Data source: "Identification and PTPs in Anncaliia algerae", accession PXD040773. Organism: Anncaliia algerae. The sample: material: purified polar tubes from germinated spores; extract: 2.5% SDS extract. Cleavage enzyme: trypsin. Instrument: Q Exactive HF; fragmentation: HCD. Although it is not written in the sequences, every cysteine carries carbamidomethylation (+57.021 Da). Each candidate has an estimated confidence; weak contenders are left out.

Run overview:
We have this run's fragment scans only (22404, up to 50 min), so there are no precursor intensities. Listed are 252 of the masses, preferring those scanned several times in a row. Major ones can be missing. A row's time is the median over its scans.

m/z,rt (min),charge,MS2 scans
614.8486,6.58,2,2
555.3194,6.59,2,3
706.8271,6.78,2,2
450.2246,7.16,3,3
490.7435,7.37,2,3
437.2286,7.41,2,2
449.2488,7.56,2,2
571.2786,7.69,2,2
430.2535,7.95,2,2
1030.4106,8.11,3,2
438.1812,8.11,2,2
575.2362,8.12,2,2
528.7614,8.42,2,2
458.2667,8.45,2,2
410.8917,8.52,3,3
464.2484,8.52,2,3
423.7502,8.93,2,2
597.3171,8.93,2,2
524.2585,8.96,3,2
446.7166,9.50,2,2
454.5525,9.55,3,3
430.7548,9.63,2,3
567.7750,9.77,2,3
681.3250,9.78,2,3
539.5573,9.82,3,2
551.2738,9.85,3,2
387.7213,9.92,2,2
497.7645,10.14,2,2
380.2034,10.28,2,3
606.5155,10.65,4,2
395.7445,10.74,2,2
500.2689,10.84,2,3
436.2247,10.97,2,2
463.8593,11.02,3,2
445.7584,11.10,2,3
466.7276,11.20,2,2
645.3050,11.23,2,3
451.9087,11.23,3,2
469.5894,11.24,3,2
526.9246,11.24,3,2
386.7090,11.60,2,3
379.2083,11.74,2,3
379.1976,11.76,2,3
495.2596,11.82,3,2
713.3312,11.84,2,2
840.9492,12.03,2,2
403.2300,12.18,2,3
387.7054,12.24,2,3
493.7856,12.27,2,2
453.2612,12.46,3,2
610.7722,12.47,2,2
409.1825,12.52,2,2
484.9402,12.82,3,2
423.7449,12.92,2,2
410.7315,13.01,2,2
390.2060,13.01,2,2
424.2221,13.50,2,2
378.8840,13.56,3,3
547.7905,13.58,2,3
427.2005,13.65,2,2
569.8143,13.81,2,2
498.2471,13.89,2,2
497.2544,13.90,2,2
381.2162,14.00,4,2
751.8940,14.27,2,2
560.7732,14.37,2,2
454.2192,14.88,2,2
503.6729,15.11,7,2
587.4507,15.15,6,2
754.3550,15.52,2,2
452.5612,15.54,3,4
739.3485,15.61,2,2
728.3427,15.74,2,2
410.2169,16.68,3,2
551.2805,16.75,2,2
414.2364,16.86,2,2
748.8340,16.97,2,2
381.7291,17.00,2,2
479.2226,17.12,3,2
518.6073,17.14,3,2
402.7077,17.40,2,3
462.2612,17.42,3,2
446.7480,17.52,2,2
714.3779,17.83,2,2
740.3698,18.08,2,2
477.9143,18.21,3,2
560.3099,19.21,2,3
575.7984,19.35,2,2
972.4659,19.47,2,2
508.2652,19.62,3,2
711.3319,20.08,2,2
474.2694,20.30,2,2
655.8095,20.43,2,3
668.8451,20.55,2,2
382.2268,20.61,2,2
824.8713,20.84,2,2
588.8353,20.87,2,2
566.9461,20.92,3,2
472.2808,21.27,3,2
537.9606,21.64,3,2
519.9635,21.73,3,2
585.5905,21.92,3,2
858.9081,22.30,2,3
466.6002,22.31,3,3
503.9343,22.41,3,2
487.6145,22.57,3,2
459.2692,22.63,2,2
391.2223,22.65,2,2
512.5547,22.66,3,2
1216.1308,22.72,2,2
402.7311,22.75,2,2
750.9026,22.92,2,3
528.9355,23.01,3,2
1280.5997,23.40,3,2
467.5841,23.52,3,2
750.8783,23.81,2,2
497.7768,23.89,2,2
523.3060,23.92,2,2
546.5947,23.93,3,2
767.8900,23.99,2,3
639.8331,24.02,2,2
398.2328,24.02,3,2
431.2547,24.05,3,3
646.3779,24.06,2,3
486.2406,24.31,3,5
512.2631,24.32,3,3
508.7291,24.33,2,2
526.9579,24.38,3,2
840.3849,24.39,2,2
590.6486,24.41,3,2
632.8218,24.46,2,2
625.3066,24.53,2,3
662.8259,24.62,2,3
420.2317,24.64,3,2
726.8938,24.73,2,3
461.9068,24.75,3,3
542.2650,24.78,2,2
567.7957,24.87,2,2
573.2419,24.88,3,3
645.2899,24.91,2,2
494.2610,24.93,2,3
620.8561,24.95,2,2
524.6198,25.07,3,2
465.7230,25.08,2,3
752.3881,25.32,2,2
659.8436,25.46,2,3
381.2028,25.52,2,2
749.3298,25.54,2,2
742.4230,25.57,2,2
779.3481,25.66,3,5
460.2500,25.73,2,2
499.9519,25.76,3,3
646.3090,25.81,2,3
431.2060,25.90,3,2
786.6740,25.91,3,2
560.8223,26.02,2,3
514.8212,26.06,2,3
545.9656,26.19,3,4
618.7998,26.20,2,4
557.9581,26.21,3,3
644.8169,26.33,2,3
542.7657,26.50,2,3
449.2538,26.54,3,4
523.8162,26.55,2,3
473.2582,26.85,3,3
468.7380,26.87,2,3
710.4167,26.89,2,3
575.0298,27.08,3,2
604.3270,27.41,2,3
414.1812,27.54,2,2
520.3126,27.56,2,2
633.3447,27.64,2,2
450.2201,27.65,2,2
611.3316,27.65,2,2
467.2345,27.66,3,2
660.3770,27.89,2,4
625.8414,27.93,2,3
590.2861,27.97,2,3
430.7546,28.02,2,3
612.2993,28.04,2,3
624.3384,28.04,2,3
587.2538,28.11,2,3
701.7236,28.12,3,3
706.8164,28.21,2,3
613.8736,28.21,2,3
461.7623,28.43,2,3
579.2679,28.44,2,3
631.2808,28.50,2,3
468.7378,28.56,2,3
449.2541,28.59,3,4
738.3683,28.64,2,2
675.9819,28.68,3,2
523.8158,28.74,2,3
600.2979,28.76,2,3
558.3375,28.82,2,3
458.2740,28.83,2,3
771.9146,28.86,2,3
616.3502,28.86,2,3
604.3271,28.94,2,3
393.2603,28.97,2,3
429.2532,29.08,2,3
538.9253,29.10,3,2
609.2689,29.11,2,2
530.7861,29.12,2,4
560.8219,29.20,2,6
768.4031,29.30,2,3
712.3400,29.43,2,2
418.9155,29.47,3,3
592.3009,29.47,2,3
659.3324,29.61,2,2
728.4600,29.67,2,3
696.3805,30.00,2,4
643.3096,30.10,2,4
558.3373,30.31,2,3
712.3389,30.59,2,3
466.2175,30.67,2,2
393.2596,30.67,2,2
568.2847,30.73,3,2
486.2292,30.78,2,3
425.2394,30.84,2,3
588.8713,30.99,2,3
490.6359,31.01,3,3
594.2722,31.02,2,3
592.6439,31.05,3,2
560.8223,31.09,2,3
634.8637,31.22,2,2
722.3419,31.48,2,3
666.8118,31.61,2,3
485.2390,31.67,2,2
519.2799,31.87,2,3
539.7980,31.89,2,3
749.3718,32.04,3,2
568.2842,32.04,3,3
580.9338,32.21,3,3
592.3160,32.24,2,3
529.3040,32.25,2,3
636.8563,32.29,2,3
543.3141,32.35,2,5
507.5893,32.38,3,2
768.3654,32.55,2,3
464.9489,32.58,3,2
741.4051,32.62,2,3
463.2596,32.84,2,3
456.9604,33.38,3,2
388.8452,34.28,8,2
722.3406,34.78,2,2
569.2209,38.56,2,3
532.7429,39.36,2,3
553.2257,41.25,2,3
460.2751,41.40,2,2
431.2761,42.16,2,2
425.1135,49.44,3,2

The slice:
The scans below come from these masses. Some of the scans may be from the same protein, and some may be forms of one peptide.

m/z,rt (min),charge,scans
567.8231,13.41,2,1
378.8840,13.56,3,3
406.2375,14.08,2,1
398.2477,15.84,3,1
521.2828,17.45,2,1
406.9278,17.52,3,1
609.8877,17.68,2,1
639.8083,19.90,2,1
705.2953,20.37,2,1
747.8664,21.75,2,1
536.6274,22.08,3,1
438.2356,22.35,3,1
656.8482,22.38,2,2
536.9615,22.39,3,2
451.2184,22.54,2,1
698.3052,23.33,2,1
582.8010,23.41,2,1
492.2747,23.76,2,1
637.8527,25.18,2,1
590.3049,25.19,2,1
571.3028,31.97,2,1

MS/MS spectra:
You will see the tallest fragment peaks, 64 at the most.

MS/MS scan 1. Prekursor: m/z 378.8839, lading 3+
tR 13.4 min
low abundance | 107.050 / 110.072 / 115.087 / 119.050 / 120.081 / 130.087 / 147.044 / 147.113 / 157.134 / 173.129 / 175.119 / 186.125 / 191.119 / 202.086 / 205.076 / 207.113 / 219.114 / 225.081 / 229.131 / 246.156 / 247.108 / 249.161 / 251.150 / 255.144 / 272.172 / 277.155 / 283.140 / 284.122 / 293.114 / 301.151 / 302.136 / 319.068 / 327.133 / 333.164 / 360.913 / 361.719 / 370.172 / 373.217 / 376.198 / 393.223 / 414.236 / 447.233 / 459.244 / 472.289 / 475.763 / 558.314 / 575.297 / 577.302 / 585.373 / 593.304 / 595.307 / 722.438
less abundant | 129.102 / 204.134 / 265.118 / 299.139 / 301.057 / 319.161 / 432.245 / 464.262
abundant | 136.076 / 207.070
Best hit: ALNNHLVTPR
Confidence in the match: highly likely
Annotation: 175.12 [y1], 272.17 [y2], 373.22 [y3], 472.29 [y4], 585.37 [y5], 722.44 [y6], 361.72 [y6++], 475.76 [y8++], 432.25 [b8++], 255.14 [y2-NH3], 157.13 [a2], 110.07 [imm H]

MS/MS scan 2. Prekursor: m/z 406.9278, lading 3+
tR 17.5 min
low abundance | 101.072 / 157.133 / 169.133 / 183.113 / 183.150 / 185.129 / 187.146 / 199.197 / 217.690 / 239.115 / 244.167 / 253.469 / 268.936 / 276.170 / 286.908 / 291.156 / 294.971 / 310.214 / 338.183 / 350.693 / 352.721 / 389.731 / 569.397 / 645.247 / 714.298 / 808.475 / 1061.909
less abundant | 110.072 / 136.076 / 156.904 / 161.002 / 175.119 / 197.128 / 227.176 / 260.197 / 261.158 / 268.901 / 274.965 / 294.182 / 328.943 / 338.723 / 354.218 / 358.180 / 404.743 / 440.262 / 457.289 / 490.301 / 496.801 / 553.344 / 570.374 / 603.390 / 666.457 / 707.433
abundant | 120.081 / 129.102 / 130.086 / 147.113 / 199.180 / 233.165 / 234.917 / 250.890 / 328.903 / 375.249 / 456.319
Best hit: LIIATHLGRPK
Confidence in the match: almost certain
Annotation: 147.11 [y1], 244.17 [y2], 457.29 [y4], 570.37 [y5], 707.43 [y6], 354.22 [y6++], 808.48 [y7], 404.74 [y7++], 440.26 [y8++], 496.80 [y9++], 553.34 [y10++], 227.18 [b2], 129.10 [y1-H2O], 130.09 [y1-NH3], 199.18 [a2], 110.07 [imm H]

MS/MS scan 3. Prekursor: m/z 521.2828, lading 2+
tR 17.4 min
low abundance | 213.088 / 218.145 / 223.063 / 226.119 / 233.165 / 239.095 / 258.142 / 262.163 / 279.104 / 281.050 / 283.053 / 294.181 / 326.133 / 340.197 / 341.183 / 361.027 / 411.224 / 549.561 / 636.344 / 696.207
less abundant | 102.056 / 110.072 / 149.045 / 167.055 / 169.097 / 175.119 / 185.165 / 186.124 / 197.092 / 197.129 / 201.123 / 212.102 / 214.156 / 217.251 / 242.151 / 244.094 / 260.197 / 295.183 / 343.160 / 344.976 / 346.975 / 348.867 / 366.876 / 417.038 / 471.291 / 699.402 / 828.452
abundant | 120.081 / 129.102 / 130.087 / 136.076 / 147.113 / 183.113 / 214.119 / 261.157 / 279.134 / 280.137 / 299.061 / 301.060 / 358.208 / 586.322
Best hit: VNEIDLPNK
Confidence in the match: almost certain
Annotation: 147.11 [y1], 261.16 [y2], 358.21 [y3], 471.29 [y4], 586.32 [y5], 699.40 [y6], 828.45 [y7], 214.12 [b2], 343.16 [b3], 129.10 [y1-H2O], 130.09 [y1-NH3], 340.20 [y3-H2O], 341.18 [y3-NH3], 197.09 [b2-NH3], 326.13 [b3-NH3], 186.12 [a2], 102.06 [imm E]

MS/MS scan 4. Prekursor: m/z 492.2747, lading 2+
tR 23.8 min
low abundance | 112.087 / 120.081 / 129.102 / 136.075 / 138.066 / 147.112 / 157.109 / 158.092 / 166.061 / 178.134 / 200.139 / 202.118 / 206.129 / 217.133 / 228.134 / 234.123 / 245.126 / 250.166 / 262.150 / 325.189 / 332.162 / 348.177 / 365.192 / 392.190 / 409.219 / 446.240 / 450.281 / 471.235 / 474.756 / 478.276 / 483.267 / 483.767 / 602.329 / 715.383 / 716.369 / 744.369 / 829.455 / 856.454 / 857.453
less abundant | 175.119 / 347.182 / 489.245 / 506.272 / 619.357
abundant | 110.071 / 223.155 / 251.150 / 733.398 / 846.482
Best hit: HLNLPFSR
Confidence in the match: almost certain
Annotation: 175.12 [y1], 262.15 [y2], 409.22 [y3], 506.27 [y4], 619.36 [y5], 733.40 [y6], 846.48 [y7], 251.15 [b2], 365.19 [b3], 478.28 [b4], 157.11 [y1-H2O], 158.09 [y1-NH3], 245.13 [y2-NH3], 392.19 [y3-NH3], 489.25 [y4-NH3], 602.33 [y5-NH3], 715.38 [y6-H2O], 716.37 [y6-NH3], 829.46 [y7-NH3], 347.18 [b3-H2O], 223.16 [a2], 450.28 [a4], 483.27 [precursor-H2O++], 200.14 [LN-CO internal], 228.13 [LN internal], 325.19 [NLP internal], 332.16 [PFS internal], 110.07 [imm H], 112.09 [imm R-NH3], 120.08 [imm F], 483.77 [precursor-H2O++ iso1]

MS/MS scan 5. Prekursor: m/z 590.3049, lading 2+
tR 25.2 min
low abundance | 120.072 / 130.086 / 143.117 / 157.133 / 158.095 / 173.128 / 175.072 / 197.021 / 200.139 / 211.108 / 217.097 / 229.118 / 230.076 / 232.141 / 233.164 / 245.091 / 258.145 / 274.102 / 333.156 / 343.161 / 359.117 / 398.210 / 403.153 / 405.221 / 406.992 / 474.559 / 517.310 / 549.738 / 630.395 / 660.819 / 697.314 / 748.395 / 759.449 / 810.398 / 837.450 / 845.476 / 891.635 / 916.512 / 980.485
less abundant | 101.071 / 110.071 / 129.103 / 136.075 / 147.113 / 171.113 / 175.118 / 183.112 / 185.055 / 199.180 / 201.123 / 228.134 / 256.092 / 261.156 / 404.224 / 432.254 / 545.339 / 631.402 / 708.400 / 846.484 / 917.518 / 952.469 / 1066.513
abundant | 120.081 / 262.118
Best hit: INDEYISLGR
Confidence in the match: almost certain
Annotation: 175.12 [y1], 232.14 [y2], 432.25 [y4], 545.34 [y5], 708.40 [y6], 837.45 [y7], 952.47 [y8], 1066.51 [y9], 228.13 [b2], 343.16 [b3], 158.10 [y1-NH3], 211.11 [b2-NH3], 200.14 [a2], 258.15 [SLG internal], 359.12 [NDE internal], 136.08 [imm Y]

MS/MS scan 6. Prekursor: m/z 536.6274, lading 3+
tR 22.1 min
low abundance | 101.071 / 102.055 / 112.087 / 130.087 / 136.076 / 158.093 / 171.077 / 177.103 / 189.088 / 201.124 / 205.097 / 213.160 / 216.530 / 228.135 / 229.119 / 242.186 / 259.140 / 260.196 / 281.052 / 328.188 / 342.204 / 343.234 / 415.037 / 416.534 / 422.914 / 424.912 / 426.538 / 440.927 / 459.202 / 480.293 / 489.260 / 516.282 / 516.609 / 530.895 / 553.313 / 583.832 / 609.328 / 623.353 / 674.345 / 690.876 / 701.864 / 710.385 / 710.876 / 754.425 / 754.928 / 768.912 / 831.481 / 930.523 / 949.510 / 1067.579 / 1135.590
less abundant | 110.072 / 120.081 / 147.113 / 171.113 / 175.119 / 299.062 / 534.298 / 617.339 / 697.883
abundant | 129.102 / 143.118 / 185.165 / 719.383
Best hit: AVGFQRPQTSFITR
Confidence in the match: almost certain
Annotation: 175.12 [y1], 623.35 [y5], 949.51 [y8], 553.31 [y9++], 617.34 [y10++], 690.88 [y11++], 719.38 [y12++], 768.91 [y13++], 171.11 [b2], 228.14 [b3], 158.09 [y1-NH3], 259.14 [y2-NH3], 710.39 [y12-H2O++], 710.88 [y12-NH3++], 143.12 [a2], 171.08 [TS-H2O internal], 177.10 [GF-CO internal], 189.09 [TS internal], 205.10 [GF internal], 489.26 [GFQR internal], 101.07 [imm Q], 112.09 [imm R-NH3], 120.08 [imm F]

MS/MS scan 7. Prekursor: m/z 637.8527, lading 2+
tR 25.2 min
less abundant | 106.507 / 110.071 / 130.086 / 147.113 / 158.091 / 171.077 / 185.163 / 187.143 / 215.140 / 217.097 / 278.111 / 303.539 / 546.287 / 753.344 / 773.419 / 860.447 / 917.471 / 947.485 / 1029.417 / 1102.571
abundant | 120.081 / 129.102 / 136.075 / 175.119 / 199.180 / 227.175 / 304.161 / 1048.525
Best hit: ILTSSNILEER
Confidence in the match: almost certain
Annotation: 175.12 [y1], 304.16 [y2], 546.29 [y4], 773.42 [y6], 860.45 [y7], 947.49 [y8], 1048.53 [y9], 227.18 [b2], 158.09 [y1-NH3], 199.18 [a2], 187.14 [LT-CO internal], 215.14 [LT internal]

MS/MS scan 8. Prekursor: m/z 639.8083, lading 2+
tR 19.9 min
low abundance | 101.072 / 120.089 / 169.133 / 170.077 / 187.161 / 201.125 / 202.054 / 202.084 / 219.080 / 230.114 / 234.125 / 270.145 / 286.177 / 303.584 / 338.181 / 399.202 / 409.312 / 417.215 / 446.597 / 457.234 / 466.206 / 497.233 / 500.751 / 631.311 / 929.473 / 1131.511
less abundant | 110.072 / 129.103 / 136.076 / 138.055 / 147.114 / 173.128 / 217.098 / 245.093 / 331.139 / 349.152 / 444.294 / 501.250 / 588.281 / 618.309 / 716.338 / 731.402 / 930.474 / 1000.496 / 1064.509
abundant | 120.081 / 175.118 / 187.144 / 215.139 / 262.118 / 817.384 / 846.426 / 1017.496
Best hit: FNSITQSYYR
Confidence in the match: almost certain
Annotation: 175.12 [y1], 338.18 [y2], 501.25 [y3], 588.28 [y4], 716.34 [y5], 817.38 [y6], 930.47 [y7], 1017.50 [y8], 262.12 [b2], 349.15 [b3], 245.09 [b2-NH3], 331.14 [b3-H2O], 234.13 [a2], 173.13 [SI-CO internal], 187.14 [IT-CO internal], 201.13 [SI internal], 202.08 [NS internal], 215.14 [IT internal], 230.11 [TQ internal], 101.07 [imm Q], 120.08 [imm F], 136.08 [imm Y]

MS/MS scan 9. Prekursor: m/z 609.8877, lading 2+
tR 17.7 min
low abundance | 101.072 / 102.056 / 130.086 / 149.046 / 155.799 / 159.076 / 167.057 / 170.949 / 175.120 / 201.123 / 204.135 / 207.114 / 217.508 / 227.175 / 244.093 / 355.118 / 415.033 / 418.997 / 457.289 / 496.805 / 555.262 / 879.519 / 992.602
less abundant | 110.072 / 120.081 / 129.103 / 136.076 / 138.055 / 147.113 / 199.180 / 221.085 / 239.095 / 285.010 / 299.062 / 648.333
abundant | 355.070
The same neutral mass as scan 2, at another charge and at about the same time. The peaks in common include that scan's b2, y1, y4 and y9++.
Best hit: LIIATHLGRPK
Confidence in the match: highly likely
Annotation: 147.11 [y1], 457.29 [y4], 879.52 [y8], 992.60 [y9], 496.81 [y9++], 227.18 [b2], 129.10 [y1-H2O], 130.09 [y1-NH3], 199.18 [a2], 110.07 [imm H]

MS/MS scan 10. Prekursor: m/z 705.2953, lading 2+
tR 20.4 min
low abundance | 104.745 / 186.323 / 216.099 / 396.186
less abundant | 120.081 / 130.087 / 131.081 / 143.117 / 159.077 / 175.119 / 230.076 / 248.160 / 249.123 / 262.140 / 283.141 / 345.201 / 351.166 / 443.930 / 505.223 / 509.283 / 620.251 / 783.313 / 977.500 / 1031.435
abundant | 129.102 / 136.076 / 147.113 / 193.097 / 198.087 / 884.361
Best hit: ASGYFTYDNEDK
Confidence in the match: almost certain
Annotation: 147.11 [y1], 262.14 [y2], 505.22 [y4], 620.25 [y5], 783.31 [y6], 884.36 [y7], 1031.44 [y8], 159.08 [b2], 216.10 [b3], 129.10 [y1-H2O], 130.09 [y1-NH3], 198.09 [b3-H2O], 131.08 [a2], 230.08 [DN internal], 249.12 [FT internal], 120.08 [imm F], 136.08 [imm Y]

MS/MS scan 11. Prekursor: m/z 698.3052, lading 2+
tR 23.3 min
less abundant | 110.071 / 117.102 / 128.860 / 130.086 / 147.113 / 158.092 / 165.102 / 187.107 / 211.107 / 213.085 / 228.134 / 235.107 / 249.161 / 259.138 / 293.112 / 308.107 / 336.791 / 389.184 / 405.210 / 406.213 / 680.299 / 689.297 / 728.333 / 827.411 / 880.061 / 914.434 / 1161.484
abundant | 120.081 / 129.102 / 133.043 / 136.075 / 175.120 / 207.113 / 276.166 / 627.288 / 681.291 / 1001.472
Best hit: SFCSSVTGMTYR
Confidence in the match: almost certain
Annotation: 175.12 [y1], 627.29 [y5], 728.33 [y6], 827.41 [y7], 914.43 [y8], 1001.47 [y9], 1161.48 [y10], 235.11 [b2], 158.09 [y1-NH3], 405.21 [y7-H2O++], 207.11 [a2], 689.30 [precursor-H2O++], 187.11 [SV internal], 308.11 [FC internal], 389.18 [VTGM internal], 120.08 [imm F], 133.04 [imm C(cam)], 136.08 [imm Y]

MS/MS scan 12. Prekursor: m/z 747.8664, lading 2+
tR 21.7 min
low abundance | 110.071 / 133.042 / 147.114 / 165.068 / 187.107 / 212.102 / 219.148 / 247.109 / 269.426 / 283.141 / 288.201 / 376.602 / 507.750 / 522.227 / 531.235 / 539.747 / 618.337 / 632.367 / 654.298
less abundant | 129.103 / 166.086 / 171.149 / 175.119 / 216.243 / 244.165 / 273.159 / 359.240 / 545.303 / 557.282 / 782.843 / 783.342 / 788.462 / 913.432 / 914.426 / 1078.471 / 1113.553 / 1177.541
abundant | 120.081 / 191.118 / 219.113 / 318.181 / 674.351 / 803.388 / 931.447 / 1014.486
Best hit: AFVVM[+15.9949]QEEGEAIR
Confidence in the match: almost certain
Annotation: 175.12 [y1], 288.20 [y2], 359.24 [y3], 545.30 [y5], 674.35 [y6], 803.39 [y7], 931.45 [y8], 1078.47 [y9], 539.75 [y9++], 1177.54 [y10], 219.11 [b2], 318.18 [b3], 913.43 [y8-H2O], 914.43 [y8-NH3], 1014.49 [y9-CH4SO], 531.24 [y9-NH3++], 1113.55 [y10-CH4SO], 191.12 [a2], 247.11 [VM[+15.9949] internal], 120.08 [imm F]

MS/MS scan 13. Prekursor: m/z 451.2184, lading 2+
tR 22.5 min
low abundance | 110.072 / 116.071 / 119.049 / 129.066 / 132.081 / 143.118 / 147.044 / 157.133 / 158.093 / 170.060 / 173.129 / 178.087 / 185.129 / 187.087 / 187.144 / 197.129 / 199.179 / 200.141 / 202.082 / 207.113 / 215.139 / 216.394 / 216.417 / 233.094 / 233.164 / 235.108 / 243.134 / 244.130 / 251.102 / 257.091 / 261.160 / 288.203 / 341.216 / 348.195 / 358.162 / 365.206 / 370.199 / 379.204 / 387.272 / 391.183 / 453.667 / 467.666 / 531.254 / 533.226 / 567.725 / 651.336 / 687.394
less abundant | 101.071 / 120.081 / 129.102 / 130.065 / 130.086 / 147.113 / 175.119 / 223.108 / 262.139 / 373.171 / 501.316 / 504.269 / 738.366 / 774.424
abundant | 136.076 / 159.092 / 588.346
Best hit: YSFLEDK
Confidence in the match: almost certain
Annotation: 147.11 [y1], 262.14 [y2], 391.18 [y3], 504.27 [y4], 651.34 [y5], 738.37 [y6], 251.10 [b2], 129.10 [y1-H2O], 130.09 [y1-NH3], 244.13 [y2-H2O], 373.17 [y3-H2O], 233.09 [b2-H2O], 223.11 [a2], 207.11 [SF-CO internal], 215.14 [LE-CO internal], 233.16 [FL-CO internal], 235.11 [SF internal], 243.13 [LE internal], 261.16 [FL internal], 358.16 [LED internal], 120.08 [imm F], 136.08 [imm Y]

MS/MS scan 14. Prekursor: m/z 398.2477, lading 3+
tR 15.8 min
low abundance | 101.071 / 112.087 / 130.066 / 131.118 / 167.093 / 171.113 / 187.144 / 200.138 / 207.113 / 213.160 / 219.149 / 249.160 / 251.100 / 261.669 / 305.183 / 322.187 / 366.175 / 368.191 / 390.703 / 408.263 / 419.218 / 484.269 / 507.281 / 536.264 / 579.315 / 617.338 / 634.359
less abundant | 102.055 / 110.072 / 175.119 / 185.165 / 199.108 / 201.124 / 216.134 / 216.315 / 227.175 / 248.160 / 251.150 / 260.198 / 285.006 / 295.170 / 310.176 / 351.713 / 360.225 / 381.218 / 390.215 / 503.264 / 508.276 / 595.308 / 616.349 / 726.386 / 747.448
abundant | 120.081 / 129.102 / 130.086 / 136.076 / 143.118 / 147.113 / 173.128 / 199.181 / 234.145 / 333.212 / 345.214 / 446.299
Best hit: KKVDYLIVSK
Confidence in the match: highly likely
Annotation: 147.11 [y1], 234.15 [y2], 333.21 [y3], 446.30 [y4], 129.10 [b2++], 634.36 [b5], 747.45 [b6], 130.09 [y1-NH3], 216.13 [y2-H2O], 616.35 [b5-H2O], 617.34 [b5-NH3], 185.17 [IV-CO internal], 199.18 [LI-CO internal], 213.16 [IV internal], 227.18 [LI internal], 136.08 [imm Y]

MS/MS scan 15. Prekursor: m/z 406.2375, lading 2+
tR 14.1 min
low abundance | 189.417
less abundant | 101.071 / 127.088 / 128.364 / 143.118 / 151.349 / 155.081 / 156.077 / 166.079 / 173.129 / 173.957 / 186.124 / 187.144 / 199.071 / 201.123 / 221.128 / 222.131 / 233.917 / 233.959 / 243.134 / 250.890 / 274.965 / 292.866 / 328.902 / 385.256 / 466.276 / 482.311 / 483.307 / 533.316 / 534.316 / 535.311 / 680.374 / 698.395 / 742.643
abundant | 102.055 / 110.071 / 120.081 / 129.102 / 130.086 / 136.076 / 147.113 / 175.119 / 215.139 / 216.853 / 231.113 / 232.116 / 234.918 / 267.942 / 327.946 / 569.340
Best hit: IESPPLR
Confidence in the match: highly likely
Annotation: 175.12 [y1], 385.26 [y3], 482.31 [y4], 569.34 [y5], 243.13 [b2], 680.37 [y6-H2O], 215.14 [a2], 102.06 [imm E]

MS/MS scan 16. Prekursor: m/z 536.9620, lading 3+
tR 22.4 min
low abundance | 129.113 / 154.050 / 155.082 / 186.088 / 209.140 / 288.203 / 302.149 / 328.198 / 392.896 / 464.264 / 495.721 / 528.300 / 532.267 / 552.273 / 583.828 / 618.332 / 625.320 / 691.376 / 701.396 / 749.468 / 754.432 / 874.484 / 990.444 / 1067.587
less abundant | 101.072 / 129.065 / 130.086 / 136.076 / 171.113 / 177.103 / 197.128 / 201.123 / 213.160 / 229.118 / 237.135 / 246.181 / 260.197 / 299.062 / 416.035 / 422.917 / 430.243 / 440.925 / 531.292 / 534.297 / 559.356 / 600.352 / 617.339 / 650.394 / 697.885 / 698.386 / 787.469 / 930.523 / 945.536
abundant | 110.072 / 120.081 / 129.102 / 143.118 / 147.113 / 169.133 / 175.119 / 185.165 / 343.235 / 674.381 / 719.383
Best hit: none found

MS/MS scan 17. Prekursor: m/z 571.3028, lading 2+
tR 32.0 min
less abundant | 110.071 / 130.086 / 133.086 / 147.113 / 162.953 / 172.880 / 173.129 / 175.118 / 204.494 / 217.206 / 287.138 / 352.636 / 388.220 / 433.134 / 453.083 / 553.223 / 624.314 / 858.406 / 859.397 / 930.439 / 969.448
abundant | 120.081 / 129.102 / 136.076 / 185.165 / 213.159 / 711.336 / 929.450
Best hit: IVAFSSFGGTR
Confidence in the match: almost certain
Annotation: 175.12 [y1], 624.31 [y6], 711.34 [y7], 858.41 [y8], 929.45 [y9], 213.16 [b2], 185.17 [a2], 120.08 [imm F]

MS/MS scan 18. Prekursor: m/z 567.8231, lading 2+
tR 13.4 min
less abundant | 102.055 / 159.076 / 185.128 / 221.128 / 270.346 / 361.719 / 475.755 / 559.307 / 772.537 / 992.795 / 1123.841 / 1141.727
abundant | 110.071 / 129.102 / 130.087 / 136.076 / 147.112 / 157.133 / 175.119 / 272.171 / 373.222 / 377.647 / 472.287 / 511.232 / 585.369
The same neutral mass as scan 1, at another charge and at about the same time. Recurring here: that scan's y1, y2, y3, y4, y5 and y6++.
Best hit: ALNNHLVTPR
Confidence in the match: almost certain
Annotation: 175.12 [y1], 272.17 [y2], 373.22 [y3], 472.29 [y4], 585.37 [y5], 361.72 [y6++], 185.13 [b2], 157.13 [a2], 559.31 [precursor-NH3++], 110.07 [imm H]

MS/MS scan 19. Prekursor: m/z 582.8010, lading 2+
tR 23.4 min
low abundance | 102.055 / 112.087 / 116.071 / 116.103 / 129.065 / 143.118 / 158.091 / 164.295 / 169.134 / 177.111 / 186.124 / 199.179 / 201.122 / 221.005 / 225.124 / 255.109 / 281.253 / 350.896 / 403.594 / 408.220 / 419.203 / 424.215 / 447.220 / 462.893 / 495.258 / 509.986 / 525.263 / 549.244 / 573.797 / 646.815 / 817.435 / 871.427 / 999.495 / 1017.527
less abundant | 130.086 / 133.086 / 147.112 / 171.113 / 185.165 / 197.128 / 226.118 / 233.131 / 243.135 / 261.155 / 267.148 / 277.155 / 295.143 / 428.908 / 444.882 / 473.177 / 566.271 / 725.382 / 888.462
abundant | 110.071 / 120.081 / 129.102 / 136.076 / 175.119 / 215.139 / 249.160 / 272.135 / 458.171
Best hit: LYYSLTYNK
Confidence in the match: highly likely
Annotation: 147.11 [y1], 261.16 [y2], 424.22 [y3], 525.26 [y4], 725.38 [y6], 277.16 [b2], 129.10 [y1-H2O], 130.09 [y1-NH3], 871.43 [y7-NH3], 249.16 [a2], 573.80 [precursor-H2O++], 136.08 [imm Y]

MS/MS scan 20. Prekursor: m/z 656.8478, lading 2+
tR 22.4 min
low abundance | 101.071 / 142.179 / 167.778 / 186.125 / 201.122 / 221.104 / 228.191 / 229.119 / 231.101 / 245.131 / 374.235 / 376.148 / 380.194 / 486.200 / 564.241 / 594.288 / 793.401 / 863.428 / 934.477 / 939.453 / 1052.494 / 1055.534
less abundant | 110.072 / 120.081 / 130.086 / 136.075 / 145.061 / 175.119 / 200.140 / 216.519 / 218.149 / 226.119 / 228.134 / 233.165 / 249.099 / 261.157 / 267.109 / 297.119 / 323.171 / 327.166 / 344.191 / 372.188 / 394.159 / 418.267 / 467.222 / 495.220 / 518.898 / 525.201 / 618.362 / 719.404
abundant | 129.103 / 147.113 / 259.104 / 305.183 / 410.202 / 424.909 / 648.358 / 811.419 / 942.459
Best hit: IDEHVTPFLNK
Confidence in the match: almost certain
Annotation: 147.11 [y1], 261.16 [y2], 374.24 [y3], 618.36 [y5], 719.40 [y6], 229.12 [b2], 495.22 [b4], 594.29 [b5], 939.45 [b8], 129.10 [y1-H2O], 130.09 [y1-NH3], 201.12 [a2], 467.22 [a4], 110.07 [imm H], 120.08 [imm F]

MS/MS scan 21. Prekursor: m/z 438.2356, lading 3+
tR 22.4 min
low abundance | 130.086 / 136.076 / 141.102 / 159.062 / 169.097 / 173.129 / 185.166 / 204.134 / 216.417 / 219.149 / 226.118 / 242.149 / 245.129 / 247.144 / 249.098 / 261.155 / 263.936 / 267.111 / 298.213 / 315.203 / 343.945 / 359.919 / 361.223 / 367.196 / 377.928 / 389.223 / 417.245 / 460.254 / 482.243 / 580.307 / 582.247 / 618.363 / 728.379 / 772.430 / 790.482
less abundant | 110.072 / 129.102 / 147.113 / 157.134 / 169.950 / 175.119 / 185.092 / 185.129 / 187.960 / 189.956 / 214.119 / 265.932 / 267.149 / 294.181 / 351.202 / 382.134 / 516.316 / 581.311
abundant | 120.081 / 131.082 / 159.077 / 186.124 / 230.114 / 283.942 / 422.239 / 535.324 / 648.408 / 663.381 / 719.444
Same neutral mass as scan 20, in a different charge state and at about the same time. Recurring here: scan 20's y1, y2 and y5.
Best hit: IDEHVTPFLNK
Confidence in the match: more likely than not
Annotation: 147.11 [y1], 261.16 [y2], 131.08 [y2++], 618.36 [y5], 129.10 [y1-H2O], 130.09 [y1-NH3], 351.20 [y6-H2O++], 382.13 [DEH internal], 110.07 [imm H], 120.08 [imm F]

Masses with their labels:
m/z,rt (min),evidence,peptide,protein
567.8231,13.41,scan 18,ALNNHLVTPR,Pyruvate kinase (A0A059F3D0)
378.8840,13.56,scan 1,ALNNHLVTPR,Pyruvate kinase (A0A059F3D0)
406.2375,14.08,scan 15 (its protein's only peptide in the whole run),IESPPLR,ubiquitinyl hydrolase 1 (A0A059F212) (rests on one peptide)
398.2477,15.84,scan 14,KKVDYLIVSK,Uncharacterized protein (A0A059F3E7)
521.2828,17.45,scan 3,VNEIDLPNK,Uncharacterized protein (A0A059F3E7)
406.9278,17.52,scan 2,LIIATHLGRPK,Phosphoglycerate kinase (A0A059F261)
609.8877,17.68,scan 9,LIIATHLGRPK,Phosphoglycerate kinase (A0A059F261)
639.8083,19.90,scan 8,FNSITQSYYR,Small GTP-binding protein domain (A0A059F2S3)
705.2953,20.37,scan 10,ASGYFTYDNEDK,Endonuclease/exonuclease/phosphatase domain-containing protein (A0A059F2P1)
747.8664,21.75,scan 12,AFVVM[+15.9949]QEEGEAIR,Ribosomal protein L23/L25 N-terminal domain-containing protein (A0A059EWS7)
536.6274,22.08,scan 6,AVGFQRPQTSFITR,Uncharacterized protein (A0A059F3E7)
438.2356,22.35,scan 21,IDEHVTPFLNK (uncertain),"Small GTP-binding protein domain (A0A059F2S3), if the peptide is right"
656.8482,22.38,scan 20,IDEHVTPFLNK,Small GTP-binding protein domain (A0A059F2S3)
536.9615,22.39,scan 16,unknown,-
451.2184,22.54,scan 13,YSFLEDK,Uncharacterized protein (A0A059F3E7)
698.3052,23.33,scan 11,SFCSSVTGMTYR,Uncharacterized protein (A0A059F3E7)
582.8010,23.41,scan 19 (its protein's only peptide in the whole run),LYYSLTYNK,Suppressor of forked domain-containing protein (A0A059F065) (rests on one peptide)
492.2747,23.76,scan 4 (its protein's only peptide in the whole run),HLNLPFSR,60S acidic ribosomal protein P1 (A0A059F0H5) (rests on one peptide)
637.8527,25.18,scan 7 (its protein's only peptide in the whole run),ILTSSNILEER,PCI domain-containing protein (A0A059F4C4) (rests on one peptide)
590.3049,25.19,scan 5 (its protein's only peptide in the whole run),INDEYISLGR,PFU domain-containing protein (A0A059F5I1) (rests on one peptide)
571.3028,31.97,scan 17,IVAFSSFGGTR,NADP-dependent oxidoreductase domain-containing protein (A0A059F2A8)

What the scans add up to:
- Scans 3, 6, 11, 13 and 14: 5 peptides of Uncharacterized protein (H312_00926, A0A059F3E7). These scans cover residues 82-91, 212-220, 387-405 and 408-421 of its 532 residues.
- Scans 8 and 20: 2 peptides of Small GTP-binding protein domain (H312_01162, A0A059F2S3). These scans cover residues 70-79 and 133-143 of its 203 residues. Scan 21 may belong here too.